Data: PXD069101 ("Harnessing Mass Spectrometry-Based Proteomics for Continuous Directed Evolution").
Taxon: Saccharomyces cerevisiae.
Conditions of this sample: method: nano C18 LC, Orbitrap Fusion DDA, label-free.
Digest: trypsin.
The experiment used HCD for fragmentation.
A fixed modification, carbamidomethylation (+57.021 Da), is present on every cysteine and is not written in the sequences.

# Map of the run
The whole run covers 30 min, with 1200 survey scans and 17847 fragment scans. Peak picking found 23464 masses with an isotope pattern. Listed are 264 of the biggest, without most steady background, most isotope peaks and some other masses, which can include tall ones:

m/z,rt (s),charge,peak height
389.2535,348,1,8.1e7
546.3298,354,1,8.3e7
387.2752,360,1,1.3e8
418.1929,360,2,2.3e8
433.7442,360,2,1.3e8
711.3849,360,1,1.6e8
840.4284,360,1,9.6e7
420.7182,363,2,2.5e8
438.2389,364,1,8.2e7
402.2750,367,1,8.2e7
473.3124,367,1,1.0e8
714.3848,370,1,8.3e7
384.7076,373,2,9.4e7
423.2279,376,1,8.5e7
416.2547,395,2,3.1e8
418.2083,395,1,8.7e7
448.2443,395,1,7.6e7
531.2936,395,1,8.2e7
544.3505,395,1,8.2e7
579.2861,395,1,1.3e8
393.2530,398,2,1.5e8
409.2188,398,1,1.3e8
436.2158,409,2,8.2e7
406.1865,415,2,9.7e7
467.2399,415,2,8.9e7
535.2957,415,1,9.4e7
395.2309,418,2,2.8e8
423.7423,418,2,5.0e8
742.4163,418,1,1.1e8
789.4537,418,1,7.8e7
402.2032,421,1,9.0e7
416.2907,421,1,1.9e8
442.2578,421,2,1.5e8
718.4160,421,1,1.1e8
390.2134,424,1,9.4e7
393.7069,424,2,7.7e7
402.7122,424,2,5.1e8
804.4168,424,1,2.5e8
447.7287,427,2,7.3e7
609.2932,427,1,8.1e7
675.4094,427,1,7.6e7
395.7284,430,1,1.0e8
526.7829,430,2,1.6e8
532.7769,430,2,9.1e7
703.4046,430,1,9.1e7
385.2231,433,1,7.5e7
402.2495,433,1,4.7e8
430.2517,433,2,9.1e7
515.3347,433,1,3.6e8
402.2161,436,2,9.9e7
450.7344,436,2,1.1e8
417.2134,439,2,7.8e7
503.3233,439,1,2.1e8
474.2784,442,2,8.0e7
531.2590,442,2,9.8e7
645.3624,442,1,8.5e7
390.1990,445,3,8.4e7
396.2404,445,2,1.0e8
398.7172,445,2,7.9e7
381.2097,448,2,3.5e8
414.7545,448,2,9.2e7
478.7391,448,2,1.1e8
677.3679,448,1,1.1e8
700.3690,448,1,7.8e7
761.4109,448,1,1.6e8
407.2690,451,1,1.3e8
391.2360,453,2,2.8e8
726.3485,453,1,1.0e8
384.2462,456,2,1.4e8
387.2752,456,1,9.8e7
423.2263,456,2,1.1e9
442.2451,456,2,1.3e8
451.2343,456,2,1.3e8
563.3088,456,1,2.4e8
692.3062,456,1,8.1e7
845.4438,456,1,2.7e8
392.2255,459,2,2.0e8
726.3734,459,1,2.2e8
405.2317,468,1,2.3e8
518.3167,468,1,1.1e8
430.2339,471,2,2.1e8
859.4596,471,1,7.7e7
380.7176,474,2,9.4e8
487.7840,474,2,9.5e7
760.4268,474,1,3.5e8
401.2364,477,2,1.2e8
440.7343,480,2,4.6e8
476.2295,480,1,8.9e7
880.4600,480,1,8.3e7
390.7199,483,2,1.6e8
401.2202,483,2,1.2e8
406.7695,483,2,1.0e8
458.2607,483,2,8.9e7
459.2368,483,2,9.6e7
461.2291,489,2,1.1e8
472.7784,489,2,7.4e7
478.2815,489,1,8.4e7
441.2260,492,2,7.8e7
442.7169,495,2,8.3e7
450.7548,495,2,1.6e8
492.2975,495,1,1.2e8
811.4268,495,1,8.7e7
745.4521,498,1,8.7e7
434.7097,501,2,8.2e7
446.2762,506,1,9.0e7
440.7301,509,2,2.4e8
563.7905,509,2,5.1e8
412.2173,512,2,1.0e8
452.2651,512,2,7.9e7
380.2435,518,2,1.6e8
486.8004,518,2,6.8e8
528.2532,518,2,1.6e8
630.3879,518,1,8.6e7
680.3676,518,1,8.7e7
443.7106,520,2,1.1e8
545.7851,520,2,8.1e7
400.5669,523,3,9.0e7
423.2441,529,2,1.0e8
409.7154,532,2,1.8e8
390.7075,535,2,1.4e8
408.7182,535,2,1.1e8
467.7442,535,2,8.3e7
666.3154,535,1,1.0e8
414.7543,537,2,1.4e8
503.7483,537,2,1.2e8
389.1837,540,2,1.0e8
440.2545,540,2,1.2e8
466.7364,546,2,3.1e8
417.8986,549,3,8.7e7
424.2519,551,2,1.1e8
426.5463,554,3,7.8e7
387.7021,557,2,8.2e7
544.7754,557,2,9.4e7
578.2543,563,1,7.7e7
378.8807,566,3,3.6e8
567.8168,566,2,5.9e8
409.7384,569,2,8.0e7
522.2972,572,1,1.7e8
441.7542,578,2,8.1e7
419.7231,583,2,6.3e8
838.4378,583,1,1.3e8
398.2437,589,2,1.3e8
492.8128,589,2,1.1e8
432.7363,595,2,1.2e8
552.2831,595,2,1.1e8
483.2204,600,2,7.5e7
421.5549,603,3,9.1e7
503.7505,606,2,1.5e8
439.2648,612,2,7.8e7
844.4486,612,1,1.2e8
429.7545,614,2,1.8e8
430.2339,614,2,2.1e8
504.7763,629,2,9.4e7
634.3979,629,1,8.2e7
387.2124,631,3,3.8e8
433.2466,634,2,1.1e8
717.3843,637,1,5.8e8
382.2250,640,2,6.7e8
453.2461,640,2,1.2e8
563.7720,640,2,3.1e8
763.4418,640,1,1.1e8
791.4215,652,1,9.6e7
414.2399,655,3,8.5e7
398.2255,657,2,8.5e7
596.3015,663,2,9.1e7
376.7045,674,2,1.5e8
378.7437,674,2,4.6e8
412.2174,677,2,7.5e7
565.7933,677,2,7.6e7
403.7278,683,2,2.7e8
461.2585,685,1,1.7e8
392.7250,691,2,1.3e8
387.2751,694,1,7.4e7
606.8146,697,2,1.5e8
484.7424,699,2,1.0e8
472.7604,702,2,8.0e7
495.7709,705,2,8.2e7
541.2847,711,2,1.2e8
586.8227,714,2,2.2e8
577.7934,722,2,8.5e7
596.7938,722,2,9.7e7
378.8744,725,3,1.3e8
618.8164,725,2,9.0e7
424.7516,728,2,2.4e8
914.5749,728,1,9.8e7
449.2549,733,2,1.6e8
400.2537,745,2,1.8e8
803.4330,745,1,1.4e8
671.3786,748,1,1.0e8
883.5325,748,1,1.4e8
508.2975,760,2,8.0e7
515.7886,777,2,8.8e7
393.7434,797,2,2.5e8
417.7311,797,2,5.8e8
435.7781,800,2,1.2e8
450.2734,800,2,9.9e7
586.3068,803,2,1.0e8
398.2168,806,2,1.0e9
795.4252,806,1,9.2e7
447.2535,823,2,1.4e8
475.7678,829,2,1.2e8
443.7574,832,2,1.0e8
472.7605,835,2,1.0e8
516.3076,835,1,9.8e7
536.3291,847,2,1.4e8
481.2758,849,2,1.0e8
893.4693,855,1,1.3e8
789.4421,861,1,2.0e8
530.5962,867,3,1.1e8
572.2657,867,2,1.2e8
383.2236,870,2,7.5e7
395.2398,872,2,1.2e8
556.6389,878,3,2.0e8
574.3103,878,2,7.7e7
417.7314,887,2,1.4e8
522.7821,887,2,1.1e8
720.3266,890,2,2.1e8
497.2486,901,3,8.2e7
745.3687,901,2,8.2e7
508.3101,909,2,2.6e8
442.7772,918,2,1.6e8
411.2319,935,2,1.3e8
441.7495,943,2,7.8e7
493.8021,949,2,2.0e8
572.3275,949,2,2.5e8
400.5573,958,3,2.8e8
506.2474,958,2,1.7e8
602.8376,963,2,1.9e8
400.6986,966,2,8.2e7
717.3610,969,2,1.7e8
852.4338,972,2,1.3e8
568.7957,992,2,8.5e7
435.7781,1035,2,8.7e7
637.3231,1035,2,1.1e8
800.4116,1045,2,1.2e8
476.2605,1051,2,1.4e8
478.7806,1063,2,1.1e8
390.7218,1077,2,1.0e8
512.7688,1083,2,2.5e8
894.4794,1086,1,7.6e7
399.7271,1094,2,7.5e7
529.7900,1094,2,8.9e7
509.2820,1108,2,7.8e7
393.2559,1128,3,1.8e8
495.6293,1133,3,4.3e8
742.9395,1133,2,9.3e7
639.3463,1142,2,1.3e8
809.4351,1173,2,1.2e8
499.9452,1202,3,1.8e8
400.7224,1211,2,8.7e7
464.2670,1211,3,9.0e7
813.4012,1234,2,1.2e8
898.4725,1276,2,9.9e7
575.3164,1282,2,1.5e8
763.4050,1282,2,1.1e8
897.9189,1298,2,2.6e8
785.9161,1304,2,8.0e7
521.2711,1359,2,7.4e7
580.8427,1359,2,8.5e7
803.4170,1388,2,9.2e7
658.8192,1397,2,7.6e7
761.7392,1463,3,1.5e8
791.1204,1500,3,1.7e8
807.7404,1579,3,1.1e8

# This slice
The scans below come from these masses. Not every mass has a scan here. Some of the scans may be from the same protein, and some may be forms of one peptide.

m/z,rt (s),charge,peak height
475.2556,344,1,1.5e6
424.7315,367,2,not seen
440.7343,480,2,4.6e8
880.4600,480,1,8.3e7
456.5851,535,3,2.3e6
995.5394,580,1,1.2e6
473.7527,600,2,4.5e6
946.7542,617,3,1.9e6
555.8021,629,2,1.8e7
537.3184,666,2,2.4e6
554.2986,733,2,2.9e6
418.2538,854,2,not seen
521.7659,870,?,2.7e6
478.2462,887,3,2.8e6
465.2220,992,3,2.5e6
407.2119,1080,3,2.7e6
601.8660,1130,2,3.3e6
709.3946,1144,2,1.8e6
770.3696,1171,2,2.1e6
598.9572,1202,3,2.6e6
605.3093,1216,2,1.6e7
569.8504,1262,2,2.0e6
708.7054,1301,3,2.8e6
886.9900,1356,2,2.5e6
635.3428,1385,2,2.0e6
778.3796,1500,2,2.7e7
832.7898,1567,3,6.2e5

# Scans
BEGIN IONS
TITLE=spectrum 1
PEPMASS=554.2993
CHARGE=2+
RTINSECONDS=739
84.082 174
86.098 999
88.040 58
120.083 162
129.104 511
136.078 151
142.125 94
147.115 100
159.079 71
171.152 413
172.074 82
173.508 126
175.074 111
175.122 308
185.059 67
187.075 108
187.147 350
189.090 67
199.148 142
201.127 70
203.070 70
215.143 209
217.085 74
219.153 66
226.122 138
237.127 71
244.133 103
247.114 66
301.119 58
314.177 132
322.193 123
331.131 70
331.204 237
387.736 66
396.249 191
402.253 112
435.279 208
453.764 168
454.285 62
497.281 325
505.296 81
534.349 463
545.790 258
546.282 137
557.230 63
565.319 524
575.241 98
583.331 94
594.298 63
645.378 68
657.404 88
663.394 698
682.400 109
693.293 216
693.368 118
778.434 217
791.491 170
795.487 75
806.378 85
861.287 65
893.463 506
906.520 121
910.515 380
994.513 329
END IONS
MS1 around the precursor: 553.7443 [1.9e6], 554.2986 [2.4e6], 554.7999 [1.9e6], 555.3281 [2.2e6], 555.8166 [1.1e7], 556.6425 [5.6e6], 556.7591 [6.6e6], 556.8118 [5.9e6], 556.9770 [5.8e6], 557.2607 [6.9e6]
Fragment assignments: 175.122: y1+ +R | 402.253: y3+ +QV | 565.319: y4+ +Y | 778.434: y6+ +NV | 893.463: y7+ +D | 994.513: y8+ +T | 215.143: b2+ +IT | 187.147: a2+ | 545.790: p-NH3++ | 331.131: int TDN | 86.098: imm L/I | 88.040: imm D | 136.078: imm Y
Potential peptides: {"ITDNVYQVR": "99%"}
Source protein: Alkyl/aryl-sulfatase BDS1 (BDS1, Q08347)
Likely co-fragmented peptide: DSDKEVLFR (2+, m/z 554.79): 203.070: b2+ | 322.193: y2+ | 435.279: y3+ | 534.349: y4+ | 575.241: b5+ | 663.394: y5+ | 791.491: y6+ | 906.520: y7+

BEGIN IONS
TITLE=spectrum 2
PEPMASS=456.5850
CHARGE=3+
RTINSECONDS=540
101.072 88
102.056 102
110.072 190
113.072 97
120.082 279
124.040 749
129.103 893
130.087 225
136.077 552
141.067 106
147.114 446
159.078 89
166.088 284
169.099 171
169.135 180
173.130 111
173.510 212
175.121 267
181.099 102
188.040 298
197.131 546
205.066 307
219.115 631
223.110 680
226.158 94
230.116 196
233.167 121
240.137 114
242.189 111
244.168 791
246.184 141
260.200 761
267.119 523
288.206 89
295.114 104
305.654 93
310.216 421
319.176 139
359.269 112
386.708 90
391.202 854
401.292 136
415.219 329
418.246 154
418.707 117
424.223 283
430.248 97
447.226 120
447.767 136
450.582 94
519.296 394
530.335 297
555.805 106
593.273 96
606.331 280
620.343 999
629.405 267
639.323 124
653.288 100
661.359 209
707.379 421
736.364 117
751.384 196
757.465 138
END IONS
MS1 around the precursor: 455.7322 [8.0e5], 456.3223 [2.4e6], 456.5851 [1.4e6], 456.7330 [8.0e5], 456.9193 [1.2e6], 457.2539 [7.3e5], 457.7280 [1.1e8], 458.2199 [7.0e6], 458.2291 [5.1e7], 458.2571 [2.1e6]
Fragment assignments: 175.121: y1+ +R | 288.206: y2+ +I | 401.292: y3+ +L | 530.335: y4+ +E | 629.405: y5+ +V | 757.465: y6+ +Q | 447.767: y7++ +H | 555.805: y9++ +SE | 240.137: b2-H2O+ | 593.273: b5-H2O+ | 102.056: a1+ | 450.582: p-H2O+++ | 101.072: imm Q | 110.072: imm H
Potential peptides: {"EKSEHQVELIR": "90%"}
Source protein: Protein BMH2 (BMH2, P34730)

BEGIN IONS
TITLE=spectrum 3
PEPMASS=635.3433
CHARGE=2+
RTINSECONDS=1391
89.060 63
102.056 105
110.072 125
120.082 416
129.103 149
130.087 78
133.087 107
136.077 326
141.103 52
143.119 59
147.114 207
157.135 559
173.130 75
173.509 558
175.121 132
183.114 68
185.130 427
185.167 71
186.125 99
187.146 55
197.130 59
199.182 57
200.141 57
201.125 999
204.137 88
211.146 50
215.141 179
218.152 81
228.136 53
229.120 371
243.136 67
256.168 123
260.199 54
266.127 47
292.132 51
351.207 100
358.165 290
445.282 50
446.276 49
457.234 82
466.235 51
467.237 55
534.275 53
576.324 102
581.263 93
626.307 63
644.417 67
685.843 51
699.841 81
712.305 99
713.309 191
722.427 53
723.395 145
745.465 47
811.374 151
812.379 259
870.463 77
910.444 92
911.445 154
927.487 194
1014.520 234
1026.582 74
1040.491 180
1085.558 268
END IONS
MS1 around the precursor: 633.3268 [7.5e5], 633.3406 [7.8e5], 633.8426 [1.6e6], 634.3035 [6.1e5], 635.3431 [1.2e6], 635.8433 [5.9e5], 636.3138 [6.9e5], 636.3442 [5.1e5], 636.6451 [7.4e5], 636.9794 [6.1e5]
Fragment assignments: 147.114: y1+ +K | 218.152: y2+ +A | 445.282: y4+ +QV | 576.324: y5+ +M | 723.395: y6+ +F | 870.463: y7+ +F | 927.487: y8+ +G | 1014.520: y9+ +S | 1085.558: y10+ +A | 185.130: b2+ +AL | 256.168: b3+ +A | 129.103: y1-H2O+ | 130.087: y1-NH3+ | 200.141: y2-H2O+ | 201.125: y2-NH3+ | 534.275: y10-H2O++ | 157.135: a2+ | 228.136: int QV | 292.132: int SGF | 120.082: imm F
Potential peptides: {"ALASGFFMQVAK": "99%"}
Source protein: Pre-mRNA-splicing factor ATP-dependent RNA helicase PRP43 (PRP43, P53131)

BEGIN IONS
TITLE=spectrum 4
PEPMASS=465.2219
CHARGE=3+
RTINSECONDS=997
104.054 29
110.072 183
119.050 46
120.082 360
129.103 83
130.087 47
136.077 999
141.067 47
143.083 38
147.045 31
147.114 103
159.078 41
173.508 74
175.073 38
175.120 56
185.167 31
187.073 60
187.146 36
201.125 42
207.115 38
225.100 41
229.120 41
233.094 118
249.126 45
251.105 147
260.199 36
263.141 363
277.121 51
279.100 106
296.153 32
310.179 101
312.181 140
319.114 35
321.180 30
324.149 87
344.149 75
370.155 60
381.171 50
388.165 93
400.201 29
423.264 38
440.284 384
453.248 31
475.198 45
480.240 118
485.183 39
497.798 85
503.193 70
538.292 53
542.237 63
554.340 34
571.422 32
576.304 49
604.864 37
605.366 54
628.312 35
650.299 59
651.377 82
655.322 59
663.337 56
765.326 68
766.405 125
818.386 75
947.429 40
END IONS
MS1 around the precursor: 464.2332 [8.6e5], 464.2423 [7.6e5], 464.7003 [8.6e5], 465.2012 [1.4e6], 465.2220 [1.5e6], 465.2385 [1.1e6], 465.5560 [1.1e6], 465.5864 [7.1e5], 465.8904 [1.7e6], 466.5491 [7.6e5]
Fragment assignments: 175.120: y1+ +R | 312.181: y2+ +H | 542.237: y4+ +DD | 655.322: y5+ +I | 818.386: y6+ +Y | 947.429: y7+ +E | 344.149: int IDD | 110.072: imm H | 120.082: imm F | 136.077: imm Y
Potential peptides: {"IGEFEYIDDHR": "85%"}
Source protein: Small ribosomal subunit protein uS8A (RPS22A, P0C0W1) (or a close relative)

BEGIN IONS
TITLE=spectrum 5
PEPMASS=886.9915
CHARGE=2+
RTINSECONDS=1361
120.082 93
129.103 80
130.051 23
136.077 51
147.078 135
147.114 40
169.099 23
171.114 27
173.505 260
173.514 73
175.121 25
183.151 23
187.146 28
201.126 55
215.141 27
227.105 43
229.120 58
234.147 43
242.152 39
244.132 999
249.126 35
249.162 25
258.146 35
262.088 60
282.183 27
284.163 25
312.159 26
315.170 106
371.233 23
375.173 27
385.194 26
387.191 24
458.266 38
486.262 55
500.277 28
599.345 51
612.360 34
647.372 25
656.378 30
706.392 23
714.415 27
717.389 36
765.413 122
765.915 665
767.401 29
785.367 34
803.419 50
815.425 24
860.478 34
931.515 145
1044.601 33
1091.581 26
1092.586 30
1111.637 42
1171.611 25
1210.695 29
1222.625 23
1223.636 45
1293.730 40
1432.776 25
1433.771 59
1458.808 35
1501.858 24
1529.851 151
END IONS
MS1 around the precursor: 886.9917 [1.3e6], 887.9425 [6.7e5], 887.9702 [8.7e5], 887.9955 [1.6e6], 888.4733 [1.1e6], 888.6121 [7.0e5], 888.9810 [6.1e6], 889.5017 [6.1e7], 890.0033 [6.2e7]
Fragment assignments: 147.078: y2+ +AG | 244.132: y3+ +P | 315.170: y4+ +A | 229.120: b2+ +VE | 387.191: b4+ +TG | 486.262: b5+ +V | 599.345: b6+ +I | 1111.637: b11+ | 1210.695: b12+ +V | 656.378: b13++ +T | 1458.808: b14+ +F | 1529.851: b15+ +A | 312.159: b3-H2O+ | 1293.730: b13-H2O+ | 647.372: b13-H2O++ | 201.126: a2+ | 458.266: a5+ | 1501.858: a15+ | 169.099: int AP | 249.126: int TF | 258.146: int TGV | 371.233: int TGVI | 385.194: int PGMV | 120.082: imm F
Potential peptides: {"VETGVIKPGMVVTFAPAG": "99%"}
Source protein: Elongation factor 1-alpha (TEF1, P02994)

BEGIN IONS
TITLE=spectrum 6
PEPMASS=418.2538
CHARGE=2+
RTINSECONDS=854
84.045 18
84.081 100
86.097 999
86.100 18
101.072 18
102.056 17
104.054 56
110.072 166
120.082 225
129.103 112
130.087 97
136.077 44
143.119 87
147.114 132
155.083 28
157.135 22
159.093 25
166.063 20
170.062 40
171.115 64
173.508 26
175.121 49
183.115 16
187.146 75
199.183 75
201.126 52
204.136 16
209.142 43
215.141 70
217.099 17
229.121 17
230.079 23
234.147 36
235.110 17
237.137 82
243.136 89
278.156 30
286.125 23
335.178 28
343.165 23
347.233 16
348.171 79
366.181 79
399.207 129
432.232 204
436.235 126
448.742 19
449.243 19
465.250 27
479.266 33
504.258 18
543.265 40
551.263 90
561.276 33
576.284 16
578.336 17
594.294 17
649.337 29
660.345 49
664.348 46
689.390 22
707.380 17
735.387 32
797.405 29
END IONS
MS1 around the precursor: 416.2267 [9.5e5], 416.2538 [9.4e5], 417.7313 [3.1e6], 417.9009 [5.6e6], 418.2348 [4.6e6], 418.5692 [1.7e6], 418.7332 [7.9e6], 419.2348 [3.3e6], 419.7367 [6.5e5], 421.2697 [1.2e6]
Fragment assignments: 147.114: y1+ +K | 215.141: b2+ +TI | 689.390: b6+ | 129.103: y1-H2O+ | 130.087: y1-NH3+ | 187.146: a2+ | 84.045: imm E-H2O | 84.081: imm K-NH3 | 86.097: imm L/I | 102.056: imm E | 120.082: imm F
Potential peptides: {"TIFVVEK": "55%"}
Source protein: Eukaryotic translation initiation factor 3 subunit C (NIP1, P32497), if the peptide is right

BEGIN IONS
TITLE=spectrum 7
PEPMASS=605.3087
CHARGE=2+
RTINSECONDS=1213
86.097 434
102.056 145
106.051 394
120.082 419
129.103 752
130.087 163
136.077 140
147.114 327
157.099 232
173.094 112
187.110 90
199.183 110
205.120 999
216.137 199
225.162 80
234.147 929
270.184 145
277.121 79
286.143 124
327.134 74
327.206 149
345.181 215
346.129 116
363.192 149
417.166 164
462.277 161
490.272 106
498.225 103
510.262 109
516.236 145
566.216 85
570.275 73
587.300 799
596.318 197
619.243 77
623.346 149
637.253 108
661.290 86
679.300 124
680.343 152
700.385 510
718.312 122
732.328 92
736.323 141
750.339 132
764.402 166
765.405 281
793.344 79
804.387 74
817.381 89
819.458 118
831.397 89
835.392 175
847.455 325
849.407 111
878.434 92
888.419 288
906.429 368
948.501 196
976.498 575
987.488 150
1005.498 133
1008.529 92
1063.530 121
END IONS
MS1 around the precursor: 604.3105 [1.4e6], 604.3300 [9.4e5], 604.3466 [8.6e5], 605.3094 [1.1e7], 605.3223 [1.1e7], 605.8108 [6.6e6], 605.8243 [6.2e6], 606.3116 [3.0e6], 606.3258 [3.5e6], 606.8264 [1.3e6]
Fragment assignments: 106.051: y1+ +S | 205.120: y2+ +V | 157.099: b2+ +GV | 270.184: b3+ +L | 327.206: b4+ +G | 490.272: b5+ +Y | 835.392: b8+ +TED | 906.429: b9+ +A | 1005.498: b10+ +V | 187.110: y2-H2O+ | 817.381: b8-H2O+ | 888.419: b9-H2O+ | 987.488: b10-H2O+ | 129.103: a2+ | 462.277: a5+ | 878.434: a9+ | 286.143: int DAV | 346.129: int TED | 417.166: int TEDA | 86.097: imm L/I | 102.056: imm E | 136.077: imm Y
Potential peptides: {"GVLGYTEDAVVS": "99%"}
Source protein: Glyceraldehyde-3-phosphate dehydrogenase 3 (TDH3, P00359) (or a close relative)

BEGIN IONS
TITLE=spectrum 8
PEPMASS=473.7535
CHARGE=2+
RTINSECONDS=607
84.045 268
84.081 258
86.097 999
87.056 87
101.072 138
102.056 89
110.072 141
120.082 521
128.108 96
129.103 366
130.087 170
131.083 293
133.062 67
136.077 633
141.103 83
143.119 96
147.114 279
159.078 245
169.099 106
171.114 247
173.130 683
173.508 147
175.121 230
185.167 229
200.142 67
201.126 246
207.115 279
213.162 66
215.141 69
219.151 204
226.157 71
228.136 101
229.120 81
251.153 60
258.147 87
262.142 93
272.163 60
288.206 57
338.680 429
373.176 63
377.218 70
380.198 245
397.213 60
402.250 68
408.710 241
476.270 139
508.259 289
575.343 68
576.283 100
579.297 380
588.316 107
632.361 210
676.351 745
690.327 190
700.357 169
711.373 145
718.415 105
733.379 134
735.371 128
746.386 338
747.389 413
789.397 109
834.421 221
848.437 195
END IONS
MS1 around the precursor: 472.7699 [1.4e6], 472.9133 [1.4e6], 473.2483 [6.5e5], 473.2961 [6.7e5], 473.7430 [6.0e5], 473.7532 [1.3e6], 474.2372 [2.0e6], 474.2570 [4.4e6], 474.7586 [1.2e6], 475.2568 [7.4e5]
Fragment assignments: 175.121: y1+ +R | 288.206: y2+ +I | 402.250: y3+ +N | 588.316: y5+ +AD | 746.386: y7+ +SA | 201.126: b2+ +SL | 173.130: a2+ | 272.163: int LSA | 86.097: imm L/I | 87.056: imm N
Potential peptides: {"SLSAADNIR": "45%"}
Source protein: Pre-mRNA-splicing factor ATP-dependent RNA helicase PRP43 (PRP43, P53131), if the peptide is right

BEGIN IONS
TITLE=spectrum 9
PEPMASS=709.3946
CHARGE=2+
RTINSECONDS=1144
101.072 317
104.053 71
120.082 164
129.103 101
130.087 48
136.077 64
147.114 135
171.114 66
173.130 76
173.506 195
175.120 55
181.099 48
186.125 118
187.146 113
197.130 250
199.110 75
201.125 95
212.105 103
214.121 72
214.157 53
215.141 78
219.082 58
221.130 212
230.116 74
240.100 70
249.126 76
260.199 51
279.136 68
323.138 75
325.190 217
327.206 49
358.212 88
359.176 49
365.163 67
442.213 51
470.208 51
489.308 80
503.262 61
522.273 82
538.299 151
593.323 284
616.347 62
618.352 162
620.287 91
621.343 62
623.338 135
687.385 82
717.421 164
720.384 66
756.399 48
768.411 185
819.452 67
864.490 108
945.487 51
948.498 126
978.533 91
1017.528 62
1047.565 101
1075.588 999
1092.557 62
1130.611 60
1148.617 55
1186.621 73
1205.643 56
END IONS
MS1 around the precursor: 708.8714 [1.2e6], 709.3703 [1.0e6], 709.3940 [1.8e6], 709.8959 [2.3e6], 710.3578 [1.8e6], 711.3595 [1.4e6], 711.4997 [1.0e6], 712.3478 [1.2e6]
Fragment assignments: 147.114: y1+ +K | 260.199: y2+ +I | 1075.588: y9+ | 538.299: y9++ | 215.141: b2+ +TL | 129.103: y1-H2O+ | 130.087: y1-NH3+ | 1186.621: y10-NH3+ | 593.323: y10-H2O++ | 197.130: b2-H2O+ | 325.190: b3-H2O+ | 187.146: a2+ | 101.072: imm Q | 136.077: imm Y
Potential peptides: {"TLQNLYPNVDIK": "90%"}
Source protein: Asparagine synthetase domain-containing protein YML096W (YML096W, Q04489)

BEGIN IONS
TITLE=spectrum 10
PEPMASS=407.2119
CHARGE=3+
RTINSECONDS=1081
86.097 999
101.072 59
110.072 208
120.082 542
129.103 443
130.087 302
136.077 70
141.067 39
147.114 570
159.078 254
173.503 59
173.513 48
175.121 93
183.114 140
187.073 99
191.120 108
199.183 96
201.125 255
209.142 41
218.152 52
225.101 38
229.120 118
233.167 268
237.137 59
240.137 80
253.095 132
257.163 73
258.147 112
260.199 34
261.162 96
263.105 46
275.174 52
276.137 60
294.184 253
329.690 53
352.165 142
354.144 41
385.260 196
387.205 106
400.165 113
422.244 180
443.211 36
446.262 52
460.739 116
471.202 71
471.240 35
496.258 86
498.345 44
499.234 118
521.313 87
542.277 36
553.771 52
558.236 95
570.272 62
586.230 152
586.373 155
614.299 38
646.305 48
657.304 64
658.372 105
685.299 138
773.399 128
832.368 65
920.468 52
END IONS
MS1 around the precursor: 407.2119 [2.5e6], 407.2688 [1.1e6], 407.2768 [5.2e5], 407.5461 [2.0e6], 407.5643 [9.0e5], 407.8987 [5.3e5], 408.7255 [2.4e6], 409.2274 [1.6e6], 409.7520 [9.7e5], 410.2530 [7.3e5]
Fragment assignments: 147.114: y1+ +K | 275.174: y2+ +Q | 422.244: y3+ +F | 521.313: y4+ +V | 261.162: y4++ | 658.372: y5+ +H | 329.690: y5++ | 773.399: y6+ +D | 387.205: y6++ | 920.468: y7+ +F | 460.739: y7++ | 496.258: y8++ +A | 553.771: y9++ +D | 229.120: b2+ +LD | 129.103: y1-H2O+ | 130.087: y1-NH3+ | 257.163: y2-H2O+ | 258.147: y2-NH3+ | 201.125: a2+ | 159.078: int DA-CO | 187.073: int DA | 209.142: int HV-CO | 225.101: int DH-CO | 237.137: int HV | 253.095: int DH | 263.105: int FD | 276.137: int FQ | 352.165: int DHV | 400.165: int FDH | 471.202: int AFDH | 499.234: int FDHV | 86.097: imm L/I | 101.072: imm Q | 110.072: imm H | 120.082: imm F
Potential peptides: {"LDAFDHVFQK": "99%"}
Source protein: NADPH-dependent methylglyoxal reductase GRE2 (GRE2, Q12068)

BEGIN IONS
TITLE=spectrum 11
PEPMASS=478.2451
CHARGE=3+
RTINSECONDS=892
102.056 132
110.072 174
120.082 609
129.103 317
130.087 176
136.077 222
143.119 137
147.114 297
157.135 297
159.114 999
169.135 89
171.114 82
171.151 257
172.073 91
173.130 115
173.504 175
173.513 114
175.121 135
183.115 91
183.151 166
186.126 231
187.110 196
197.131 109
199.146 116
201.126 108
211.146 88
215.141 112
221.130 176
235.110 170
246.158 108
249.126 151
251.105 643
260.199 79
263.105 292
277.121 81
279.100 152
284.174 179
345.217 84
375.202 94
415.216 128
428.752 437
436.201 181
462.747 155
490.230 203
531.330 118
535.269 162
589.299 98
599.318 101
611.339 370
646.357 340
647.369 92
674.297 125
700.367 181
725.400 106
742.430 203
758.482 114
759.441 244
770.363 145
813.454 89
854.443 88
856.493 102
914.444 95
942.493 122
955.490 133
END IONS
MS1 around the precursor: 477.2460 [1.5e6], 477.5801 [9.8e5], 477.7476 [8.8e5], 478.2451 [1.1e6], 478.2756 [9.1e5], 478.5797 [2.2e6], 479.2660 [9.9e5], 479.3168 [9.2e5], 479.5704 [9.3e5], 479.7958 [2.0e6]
Fragment assignments: 147.114: y1+ +K | 260.199: y2+ +L | 599.318: y5+ +HDS | 700.367: y6+ +T | 813.454: y7+ +L | 942.493: y8+ +E | 172.073: b2+ +NG | 129.103: y1-H2O+ | 130.087: y1-NH3+ | 462.747: y8-H2O++ | 102.056: imm E | 110.072: imm H | 120.082: imm F
Potential peptides: {"NGATFELTHDSLK": "99%"}
Source protein: Ornithine carbamoyltransferase (ARG3, P05150)

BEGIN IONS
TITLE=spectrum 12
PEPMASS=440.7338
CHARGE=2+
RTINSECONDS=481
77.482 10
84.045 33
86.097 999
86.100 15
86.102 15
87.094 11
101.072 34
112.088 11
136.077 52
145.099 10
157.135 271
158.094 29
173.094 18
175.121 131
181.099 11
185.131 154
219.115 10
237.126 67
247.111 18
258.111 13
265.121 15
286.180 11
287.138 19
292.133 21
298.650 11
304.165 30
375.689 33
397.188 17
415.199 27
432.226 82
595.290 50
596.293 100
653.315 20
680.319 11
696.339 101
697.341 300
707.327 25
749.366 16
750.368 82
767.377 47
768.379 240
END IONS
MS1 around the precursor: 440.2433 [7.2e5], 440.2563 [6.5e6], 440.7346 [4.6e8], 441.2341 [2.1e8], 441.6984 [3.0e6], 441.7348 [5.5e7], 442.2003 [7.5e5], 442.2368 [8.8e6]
Fragment assignments: 175.121: y1+ +R | 304.165: y2+ +E | 432.226: y3+ +Q | 595.290: y4+ +Y | 696.339: y5+ +T | 767.377: y6+ +A | 185.131: b2+ +IA | 286.180: b3+ +T | 158.094: y1-NH3+ | 287.138: y2-NH3+ | 415.199: y3-NH3+ | 749.366: y6-H2O+ | 157.135: a2+ | 145.099: int AT-CO | 173.094: int AT | 237.126: int TY-CO | 247.111: int TY-H2O | 258.111: int QE | 265.121: int TY | 292.133: int YQ | 84.045: imm E-H2O | 86.097: imm L/I | 101.072: imm Q | 112.088: imm R-NH3 | 136.077: imm Y
Potential peptides: {"IATYQER": "99%"}
Source protein: Glyceraldehyde-3-phosphate dehydrogenase 3 (TDH3, P00359) (or a close relative)

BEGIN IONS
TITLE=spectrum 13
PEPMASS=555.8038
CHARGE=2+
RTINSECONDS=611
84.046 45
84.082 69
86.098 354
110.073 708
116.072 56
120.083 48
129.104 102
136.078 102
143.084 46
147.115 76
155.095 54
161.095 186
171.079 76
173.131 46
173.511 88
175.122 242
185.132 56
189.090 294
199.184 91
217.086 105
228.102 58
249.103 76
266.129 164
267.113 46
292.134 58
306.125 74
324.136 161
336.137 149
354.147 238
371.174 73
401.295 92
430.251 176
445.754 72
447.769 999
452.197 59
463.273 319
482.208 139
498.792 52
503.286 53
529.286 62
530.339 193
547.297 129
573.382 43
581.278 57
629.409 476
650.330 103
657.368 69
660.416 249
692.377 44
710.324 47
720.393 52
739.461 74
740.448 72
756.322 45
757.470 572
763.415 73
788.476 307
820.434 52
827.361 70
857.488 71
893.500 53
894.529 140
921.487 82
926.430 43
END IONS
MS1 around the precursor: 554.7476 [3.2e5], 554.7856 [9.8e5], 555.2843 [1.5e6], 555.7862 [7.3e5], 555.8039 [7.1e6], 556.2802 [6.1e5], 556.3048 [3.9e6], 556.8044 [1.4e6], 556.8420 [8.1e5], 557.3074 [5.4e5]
Compared with scan 2, this peptide measures about 257.14 Da lighter. The peaks in common include scan 2's y1+, y3+, y4+, y5+, y6+ and y7++.
Fragment assignments: 175.122: y1+ +R | 401.295: y3+ +LI | 530.339: y4+ +E | 629.409: y5+ +V | 757.470: y6+ +Q | 894.529: y7+ +H | 447.769: y7++ | 217.086: b2+ +SE | 354.147: b3+ +H | 482.208: b4+ +Q | 581.278: b5+ +V | 710.324: b6+ +E | 739.461: y6-H2O+ | 740.448: y6-NH3+ | 503.286: y8-H2O++ | 336.137: b3-H2O+ | 189.090: a2+ | 547.297: p-NH3++ | 249.103: int EH-H2O | 266.129: int HQ | 267.113: int EH | 84.046: imm E-H2O | 86.098: imm L/I | 110.073: imm H
Potential peptides: {"SEHQVELIR": "99%"}
Source protein: Protein BMH2 (BMH2, P34730)
Likely co-fragmented peptide: DAHQSLLATR (2+, m/z 556.30): 324.136: b3+ | 452.197: b4+ | 573.382: y5+ | 660.416: y6+ | 788.476: y7+

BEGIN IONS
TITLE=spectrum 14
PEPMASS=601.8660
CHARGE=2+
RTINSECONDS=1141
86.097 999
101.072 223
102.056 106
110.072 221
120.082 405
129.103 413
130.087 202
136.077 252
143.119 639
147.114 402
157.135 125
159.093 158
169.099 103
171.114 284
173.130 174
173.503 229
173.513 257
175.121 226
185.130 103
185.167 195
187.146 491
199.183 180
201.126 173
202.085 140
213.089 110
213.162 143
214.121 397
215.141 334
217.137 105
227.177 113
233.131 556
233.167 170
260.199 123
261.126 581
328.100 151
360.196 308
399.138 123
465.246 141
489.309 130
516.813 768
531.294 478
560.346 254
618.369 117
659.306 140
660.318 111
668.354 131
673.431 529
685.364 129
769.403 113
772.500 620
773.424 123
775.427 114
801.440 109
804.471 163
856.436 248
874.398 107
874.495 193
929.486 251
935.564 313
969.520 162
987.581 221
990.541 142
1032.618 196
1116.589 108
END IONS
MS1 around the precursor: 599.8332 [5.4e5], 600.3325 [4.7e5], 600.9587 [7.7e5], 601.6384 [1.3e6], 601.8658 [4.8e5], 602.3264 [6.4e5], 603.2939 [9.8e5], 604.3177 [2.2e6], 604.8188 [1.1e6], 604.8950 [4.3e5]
Fragment assignments: 147.114: y1+ +K | 260.199: y2+ +I | 489.309: y5+ +TGA | 560.346: y6+ +A | 673.431: y7+ +L | 772.500: y8+ +V | 935.564: y9+ +Y | 1032.618: y10+ +P | 516.813: y10++ | 171.114: b2+ +VA | 129.103: y1-H2O+ | 130.087: y1-NH3+ | 143.119: a2+ | 360.196: int PYV | 86.097: imm L/I | 136.077: imm Y
Potential peptides: {"VAPYVLATGAIK": "99%"}
Source protein: Uncharacterized oxidoreductase YNL181W (PBR1, P53878)

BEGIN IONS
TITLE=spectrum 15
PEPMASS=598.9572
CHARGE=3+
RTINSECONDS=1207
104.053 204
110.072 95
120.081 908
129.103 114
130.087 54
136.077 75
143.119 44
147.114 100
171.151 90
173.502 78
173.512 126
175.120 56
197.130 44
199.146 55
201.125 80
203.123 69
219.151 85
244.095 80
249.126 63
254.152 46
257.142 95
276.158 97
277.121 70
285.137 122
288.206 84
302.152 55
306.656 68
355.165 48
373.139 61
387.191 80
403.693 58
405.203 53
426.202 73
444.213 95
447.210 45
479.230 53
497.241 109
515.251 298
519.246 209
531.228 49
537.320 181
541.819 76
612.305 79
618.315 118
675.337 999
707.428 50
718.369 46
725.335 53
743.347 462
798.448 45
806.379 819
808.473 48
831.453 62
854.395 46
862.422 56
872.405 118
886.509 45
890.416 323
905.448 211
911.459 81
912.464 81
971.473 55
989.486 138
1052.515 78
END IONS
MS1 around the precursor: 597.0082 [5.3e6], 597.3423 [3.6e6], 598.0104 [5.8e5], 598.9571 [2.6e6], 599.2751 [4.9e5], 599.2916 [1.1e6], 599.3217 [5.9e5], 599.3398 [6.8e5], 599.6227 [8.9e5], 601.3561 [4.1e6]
Fragment assignments: 147.114: y1+ +K | 276.158: y2+ +E | 405.203: y3+ +E | 519.246: y4+ +N | 618.315: y5+ +V | 675.337: y6+ +G | 806.379: y7+ +M | 403.693: y7++ | 905.448: y8+ +V | 1052.515: y9+ +F | 444.213: b5+ | 515.251: b6+ +A | 612.305: b7+ +P | 743.347: b8+ +M | 890.416: b9+ +F | 989.486: b10+ +V | 129.103: y1-H2O+ | 130.087: y1-NH3+ | 387.191: y3-H2O+ | 426.202: b5-H2O+ | 497.241: b6-H2O+ | 725.335: b8-H2O+ | 872.405: b9-H2O+ | 971.473: b10-H2O+ | 862.422: a9+ | 244.095: int NE | 373.139: int NEE | 447.210: int APMF | 104.053: imm M | 120.081: imm F
Potential peptides: {"APSSTAPMFVMGVNEEK": "98%"}
Source protein: Glyceraldehyde-3-phosphate dehydrogenase 3 (TDH3, P00359) (or a close relative)

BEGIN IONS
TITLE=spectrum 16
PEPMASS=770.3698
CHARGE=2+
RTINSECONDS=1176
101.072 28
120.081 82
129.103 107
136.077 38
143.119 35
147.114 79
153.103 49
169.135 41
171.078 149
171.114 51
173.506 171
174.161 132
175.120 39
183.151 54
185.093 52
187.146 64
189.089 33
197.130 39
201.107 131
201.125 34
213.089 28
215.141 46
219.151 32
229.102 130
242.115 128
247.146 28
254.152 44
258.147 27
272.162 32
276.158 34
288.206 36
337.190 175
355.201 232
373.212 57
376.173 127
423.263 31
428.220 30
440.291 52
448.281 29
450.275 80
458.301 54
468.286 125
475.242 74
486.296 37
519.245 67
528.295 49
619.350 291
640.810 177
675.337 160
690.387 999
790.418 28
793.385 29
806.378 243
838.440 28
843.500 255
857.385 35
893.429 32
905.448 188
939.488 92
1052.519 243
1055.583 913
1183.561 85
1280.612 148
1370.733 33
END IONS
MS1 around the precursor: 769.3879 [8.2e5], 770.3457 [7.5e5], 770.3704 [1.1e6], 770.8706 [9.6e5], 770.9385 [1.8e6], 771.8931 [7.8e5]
Against scan 15, this peptide measures about 255.12 Da lighter. The peaks in common include scan 15's y1+, y2+, y4+, y6+, y7+, y8+ and y9+. Shifted by that mass: that scan's b5+ to 189.089 (b2+ here).
Fragment assignments: 147.114: y1+ +K | 276.158: y2+ +E | 519.245: y4+ +NE | 675.337: y6+ +GV | 806.378: y7+ +M | 905.448: y8+ +V | 1052.519: y9+ +F | 1183.561: y10+ +M | 1280.612: y11+ +P | 640.810: y11++ | 189.089: b2+ +ST | 129.103: y1-H2O+ | 258.147: y2-H2O+ | 171.078: b2-H2O+ | 242.115: b3-H2O+ | 376.173: int PMF | 475.242: int PMFV | 120.081: imm F
Potential peptides: {"STAPMFVMGVNEEK": "99%"}
Source protein: Glyceraldehyde-3-phosphate dehydrogenase 3 (TDH3, P00359) (or a close relative)

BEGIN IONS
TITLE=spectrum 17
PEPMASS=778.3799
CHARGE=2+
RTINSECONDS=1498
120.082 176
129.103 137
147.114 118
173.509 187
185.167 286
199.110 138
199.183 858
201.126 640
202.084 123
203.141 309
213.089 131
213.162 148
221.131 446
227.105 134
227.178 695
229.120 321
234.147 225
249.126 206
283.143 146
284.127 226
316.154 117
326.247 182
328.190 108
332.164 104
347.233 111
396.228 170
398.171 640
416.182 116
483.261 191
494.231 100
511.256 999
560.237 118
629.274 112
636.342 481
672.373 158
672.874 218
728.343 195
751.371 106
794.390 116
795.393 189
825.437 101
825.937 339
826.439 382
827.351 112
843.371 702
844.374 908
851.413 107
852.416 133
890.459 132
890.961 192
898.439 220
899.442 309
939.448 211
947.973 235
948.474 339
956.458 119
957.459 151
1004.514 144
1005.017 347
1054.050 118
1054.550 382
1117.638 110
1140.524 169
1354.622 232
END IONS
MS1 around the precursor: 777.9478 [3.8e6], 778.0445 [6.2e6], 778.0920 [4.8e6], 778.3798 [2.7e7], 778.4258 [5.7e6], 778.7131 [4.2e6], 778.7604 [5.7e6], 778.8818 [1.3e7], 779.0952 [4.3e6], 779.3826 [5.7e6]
Fragment assignments: 203.141: y2+ +IA | 213.089: b2+ +DP | 284.127: b3+ +A | 398.171: b4+ +N | 511.256: b5+ +L | 794.390: b7+ +PW | 851.413: b8+ +G | 494.231: b5-NH3+ | 483.261: a5+
Potential peptides: {"DPANLPWGSSNVDIA": "99%"}
Source protein: Glyceraldehyde-3-phosphate dehydrogenase 3 (TDH3, P00359)

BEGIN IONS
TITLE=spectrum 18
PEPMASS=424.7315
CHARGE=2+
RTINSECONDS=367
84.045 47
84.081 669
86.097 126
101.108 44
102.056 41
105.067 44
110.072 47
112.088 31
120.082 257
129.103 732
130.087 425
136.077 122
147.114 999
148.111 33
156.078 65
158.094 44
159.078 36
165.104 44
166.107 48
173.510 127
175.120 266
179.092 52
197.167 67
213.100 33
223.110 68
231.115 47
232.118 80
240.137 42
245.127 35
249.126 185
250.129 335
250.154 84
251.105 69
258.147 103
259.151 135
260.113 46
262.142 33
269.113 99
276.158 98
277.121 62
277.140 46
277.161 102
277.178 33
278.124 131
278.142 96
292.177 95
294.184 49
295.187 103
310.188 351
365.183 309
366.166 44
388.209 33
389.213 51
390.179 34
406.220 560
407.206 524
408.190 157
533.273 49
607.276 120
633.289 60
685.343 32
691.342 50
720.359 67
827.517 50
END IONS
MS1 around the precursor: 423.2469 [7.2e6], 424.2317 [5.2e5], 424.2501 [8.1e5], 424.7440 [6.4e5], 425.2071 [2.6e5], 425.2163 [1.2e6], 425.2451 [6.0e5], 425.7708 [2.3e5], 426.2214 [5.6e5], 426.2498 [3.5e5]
Fragment assignments: no ion series assigned
Potential peptides: no reliable match

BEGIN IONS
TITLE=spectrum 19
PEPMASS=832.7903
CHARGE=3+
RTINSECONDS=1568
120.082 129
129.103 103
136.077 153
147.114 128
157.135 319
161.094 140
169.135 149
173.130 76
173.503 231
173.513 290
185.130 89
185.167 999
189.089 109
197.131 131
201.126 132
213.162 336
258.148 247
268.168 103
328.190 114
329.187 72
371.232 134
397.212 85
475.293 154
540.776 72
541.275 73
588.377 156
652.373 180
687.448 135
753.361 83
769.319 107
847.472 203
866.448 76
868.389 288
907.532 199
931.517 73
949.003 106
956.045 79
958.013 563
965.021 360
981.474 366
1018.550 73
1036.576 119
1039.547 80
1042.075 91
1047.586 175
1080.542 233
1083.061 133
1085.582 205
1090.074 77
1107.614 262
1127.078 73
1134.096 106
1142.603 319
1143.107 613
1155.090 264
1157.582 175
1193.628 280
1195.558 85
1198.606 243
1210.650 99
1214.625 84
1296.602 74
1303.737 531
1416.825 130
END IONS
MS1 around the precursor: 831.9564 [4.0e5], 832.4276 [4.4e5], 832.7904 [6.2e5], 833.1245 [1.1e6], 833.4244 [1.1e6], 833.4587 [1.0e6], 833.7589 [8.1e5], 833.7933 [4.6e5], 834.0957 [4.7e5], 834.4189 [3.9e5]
Fragment assignments: 147.114: y1+ +K | 475.293: y5+ | 588.377: y6+ +I | 687.448: y7+ +V | 907.532: y9+ +GY | 1036.576: y10+ +E | 1107.614: y11+ +A | 1303.737: y13+ +PV | 652.373: y13++ | 1416.825: y14+ +I | 1142.603: y23++ | 213.162: b2+ +VI | 328.190: b3+ +D | 981.474: b10+ | 1080.542: b11+ +V | 540.776: b11++ | 1193.628: b12+ +I | 129.103: y1-H2O+ | 201.126: y4-NH3++ | 1134.096: y23-NH3++ | 397.212: b4-H2O+ | 185.167: a2+ | 157.135: int AI-CO | 169.135: int PV-CO | 185.130: int AI | 197.131: int PV | 258.148: int GVT | 268.168: int PVA | 329.187: int IGSA | 136.077: imm Y | 541.275: b11++ isotope | 1143.107: y23++ isotope
Potential peptides: {"VIDSGDGVTHVIPVAEGYVIGSAIK": "99%"}
Source protein: Actin-related protein 3 (ARP3, P47117)

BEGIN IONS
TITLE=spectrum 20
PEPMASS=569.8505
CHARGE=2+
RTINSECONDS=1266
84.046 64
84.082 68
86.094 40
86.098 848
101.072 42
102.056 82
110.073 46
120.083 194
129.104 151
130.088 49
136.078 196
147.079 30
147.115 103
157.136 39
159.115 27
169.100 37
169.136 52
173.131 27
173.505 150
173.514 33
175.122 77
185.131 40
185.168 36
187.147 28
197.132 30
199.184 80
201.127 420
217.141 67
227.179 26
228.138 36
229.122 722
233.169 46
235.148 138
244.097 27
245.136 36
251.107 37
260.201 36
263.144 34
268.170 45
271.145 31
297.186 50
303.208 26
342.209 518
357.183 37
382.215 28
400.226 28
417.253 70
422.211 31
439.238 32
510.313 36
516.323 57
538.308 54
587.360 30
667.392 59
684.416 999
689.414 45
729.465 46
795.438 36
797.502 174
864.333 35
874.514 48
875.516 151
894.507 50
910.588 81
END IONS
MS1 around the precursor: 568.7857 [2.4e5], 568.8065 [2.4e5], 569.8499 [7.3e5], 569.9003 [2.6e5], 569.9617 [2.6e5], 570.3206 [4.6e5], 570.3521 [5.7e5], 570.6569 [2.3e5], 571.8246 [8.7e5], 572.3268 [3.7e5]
Fragment assignments: 147.115: y1+ +K | 303.208: y3+ +GV | 417.253: y4+ +N | 516.323: y5+ +V | 587.360: y6+ +A | 684.416: y7+ +P | 797.502: y8+ +I | 910.588: y9+ +L | 229.122: b2+ +DL | 342.209: b3+ +L | 129.104: y1-H2O+ | 130.088: y1-NH3+ | 400.226: y4-NH3+ | 667.392: y7-NH3+ | 875.516: b9-H2O+ | 201.127: a2+ | 169.100: int PA | 199.184: int LL-CO | 227.179: int LL | 268.170: int PAV | 271.145: int VNG | 382.215: int PAVN | 439.238: int PAVNG | 538.308: int PAVNGV | 84.082: imm K-NH3 | 86.098: imm L/I
Potential peptides: {"DLLIPAVNGVK": "99%"}
Source protein: NADPH-dependent methylglyoxal reductase GRE2 (GRE2, Q12068)

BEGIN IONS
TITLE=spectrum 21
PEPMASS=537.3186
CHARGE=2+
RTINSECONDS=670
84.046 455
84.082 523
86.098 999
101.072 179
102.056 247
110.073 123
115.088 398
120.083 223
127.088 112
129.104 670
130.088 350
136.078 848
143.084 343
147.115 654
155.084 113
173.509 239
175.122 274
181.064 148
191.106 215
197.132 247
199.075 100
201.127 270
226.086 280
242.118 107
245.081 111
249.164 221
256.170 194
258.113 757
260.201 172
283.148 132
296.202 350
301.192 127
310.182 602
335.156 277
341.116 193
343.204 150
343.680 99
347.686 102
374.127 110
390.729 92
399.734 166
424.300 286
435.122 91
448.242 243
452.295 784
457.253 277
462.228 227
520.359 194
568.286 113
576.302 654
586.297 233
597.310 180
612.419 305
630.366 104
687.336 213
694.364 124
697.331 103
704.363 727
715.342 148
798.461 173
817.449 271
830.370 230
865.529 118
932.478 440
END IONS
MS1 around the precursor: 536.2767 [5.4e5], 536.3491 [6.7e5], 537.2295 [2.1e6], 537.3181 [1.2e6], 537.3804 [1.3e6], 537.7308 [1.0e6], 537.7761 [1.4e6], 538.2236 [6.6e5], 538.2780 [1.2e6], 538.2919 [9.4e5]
Fragment assignments: no ion series assigned
Potential peptides: none found

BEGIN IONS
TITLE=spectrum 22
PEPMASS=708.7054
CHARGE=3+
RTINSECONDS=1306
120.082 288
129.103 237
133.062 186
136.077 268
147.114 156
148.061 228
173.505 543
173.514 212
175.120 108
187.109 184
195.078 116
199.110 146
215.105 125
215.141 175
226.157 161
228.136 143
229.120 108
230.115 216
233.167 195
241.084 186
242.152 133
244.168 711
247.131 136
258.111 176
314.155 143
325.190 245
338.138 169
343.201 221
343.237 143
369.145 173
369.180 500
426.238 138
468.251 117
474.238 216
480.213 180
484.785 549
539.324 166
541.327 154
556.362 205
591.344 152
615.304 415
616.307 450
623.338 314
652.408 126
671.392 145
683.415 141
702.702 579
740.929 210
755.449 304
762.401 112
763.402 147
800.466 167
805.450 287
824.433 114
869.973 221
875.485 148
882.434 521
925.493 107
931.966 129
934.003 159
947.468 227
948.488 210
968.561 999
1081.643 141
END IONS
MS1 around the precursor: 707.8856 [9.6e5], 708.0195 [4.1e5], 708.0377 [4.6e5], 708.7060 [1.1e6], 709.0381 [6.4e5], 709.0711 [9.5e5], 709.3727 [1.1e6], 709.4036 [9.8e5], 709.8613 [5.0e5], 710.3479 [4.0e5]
Fragment assignments: 147.114: y1+ +K | 244.168: y2+ +P | 343.237: y3+ +V | 683.415: y12++ | 740.929: y13++ +D | 805.450: y14++ +E | 869.973: y15++ +E | 934.003: y16++ +Q | 258.111: b2+ +QE | 129.103: y1-H2O+ | 226.157: y2-H2O+ | 925.493: y16-NH3++ | 241.084: b2-NH3+ | 369.145: b3-NH3+ | 882.434: b15-H2O++ | 931.966: b16-H2O++ | 230.115: a2+ | 702.702: p-H2O+++
Potential peptides: {"QEQEEDLLRPVLESDVPK": "90%"}
Source protein: Ubiquitin carboxyl-terminal hydrolase 15 (UBP15, P50101)

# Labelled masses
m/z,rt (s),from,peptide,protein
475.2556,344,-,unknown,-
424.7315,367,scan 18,unknown,-
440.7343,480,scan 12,IATYQER,TDH3 (or a close relative)
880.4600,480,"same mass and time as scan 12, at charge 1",IATYQER,TDH3 (or a close relative)
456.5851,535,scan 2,EKSEHQVELIR,BMH2
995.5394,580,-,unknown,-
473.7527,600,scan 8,SLSAADNIR (only a guess),"PRP43, if the peptide is right"
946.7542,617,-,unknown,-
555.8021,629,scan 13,SEHQVELIR,BMH2
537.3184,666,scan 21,unknown,-
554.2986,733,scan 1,ITDNVYQVR,BDS1
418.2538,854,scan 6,TIFVVEK (uncertain),"NIP1, if the peptide is right"
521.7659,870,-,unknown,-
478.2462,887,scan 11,NGATFELTHDSLK,ARG3
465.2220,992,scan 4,IGEFEYIDDHR,RPS22A (or a close relative)
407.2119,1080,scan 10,LDAFDHVFQK,GRE2
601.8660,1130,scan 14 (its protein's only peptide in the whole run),VAPYVLATGAIK,PBR1 (rests on one peptide)
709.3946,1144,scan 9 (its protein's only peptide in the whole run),TLQNLYPNVDIK,YML096W (rests on one peptide)
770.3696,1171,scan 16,STAPMFVMGVNEEK,TDH3 (or a close relative)
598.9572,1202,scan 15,APSSTAPMFVMGVNEEK,TDH3 (or a close relative)
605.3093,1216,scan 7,GVLGYTEDAVVS,TDH3 (or a close relative)
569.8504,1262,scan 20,DLLIPAVNGVK,GRE2
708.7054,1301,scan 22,QEQEEDLLRPVLESDVPK,UBP15
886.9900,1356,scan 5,VETGVIKPGMVVTFAPAG,TEF1
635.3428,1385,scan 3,ALASGFFMQVAK,PRP43
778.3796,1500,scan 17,DPANLPWGSSNVDIA,TDH3
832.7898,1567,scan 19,VIDSGDGVTHVIPVAEGYVIGSAIK,ARP3

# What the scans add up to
- Scans 2 and 13: 2 peptides of Protein BMH2 (BMH2, P34730). These scans cover residues 75-85 of its 273 residues.
- Scans 7, 12, 15, 16 and 17: 5 peptides of Glyceraldehyde-3-phosphate dehydrogenase 3 (TDH3, P00359). These scans cover residues 72-93, 121-137 and 270-281 of its 332 residues. 4 of the peptides could also come from a close relative.
- Scans 10 and 20: 2 peptides of NADPH-dependent methylglyoxal reductase GRE2 (GRE2, Q12068). These scans cover residues 61-70 and 95-105 of its 342 residues.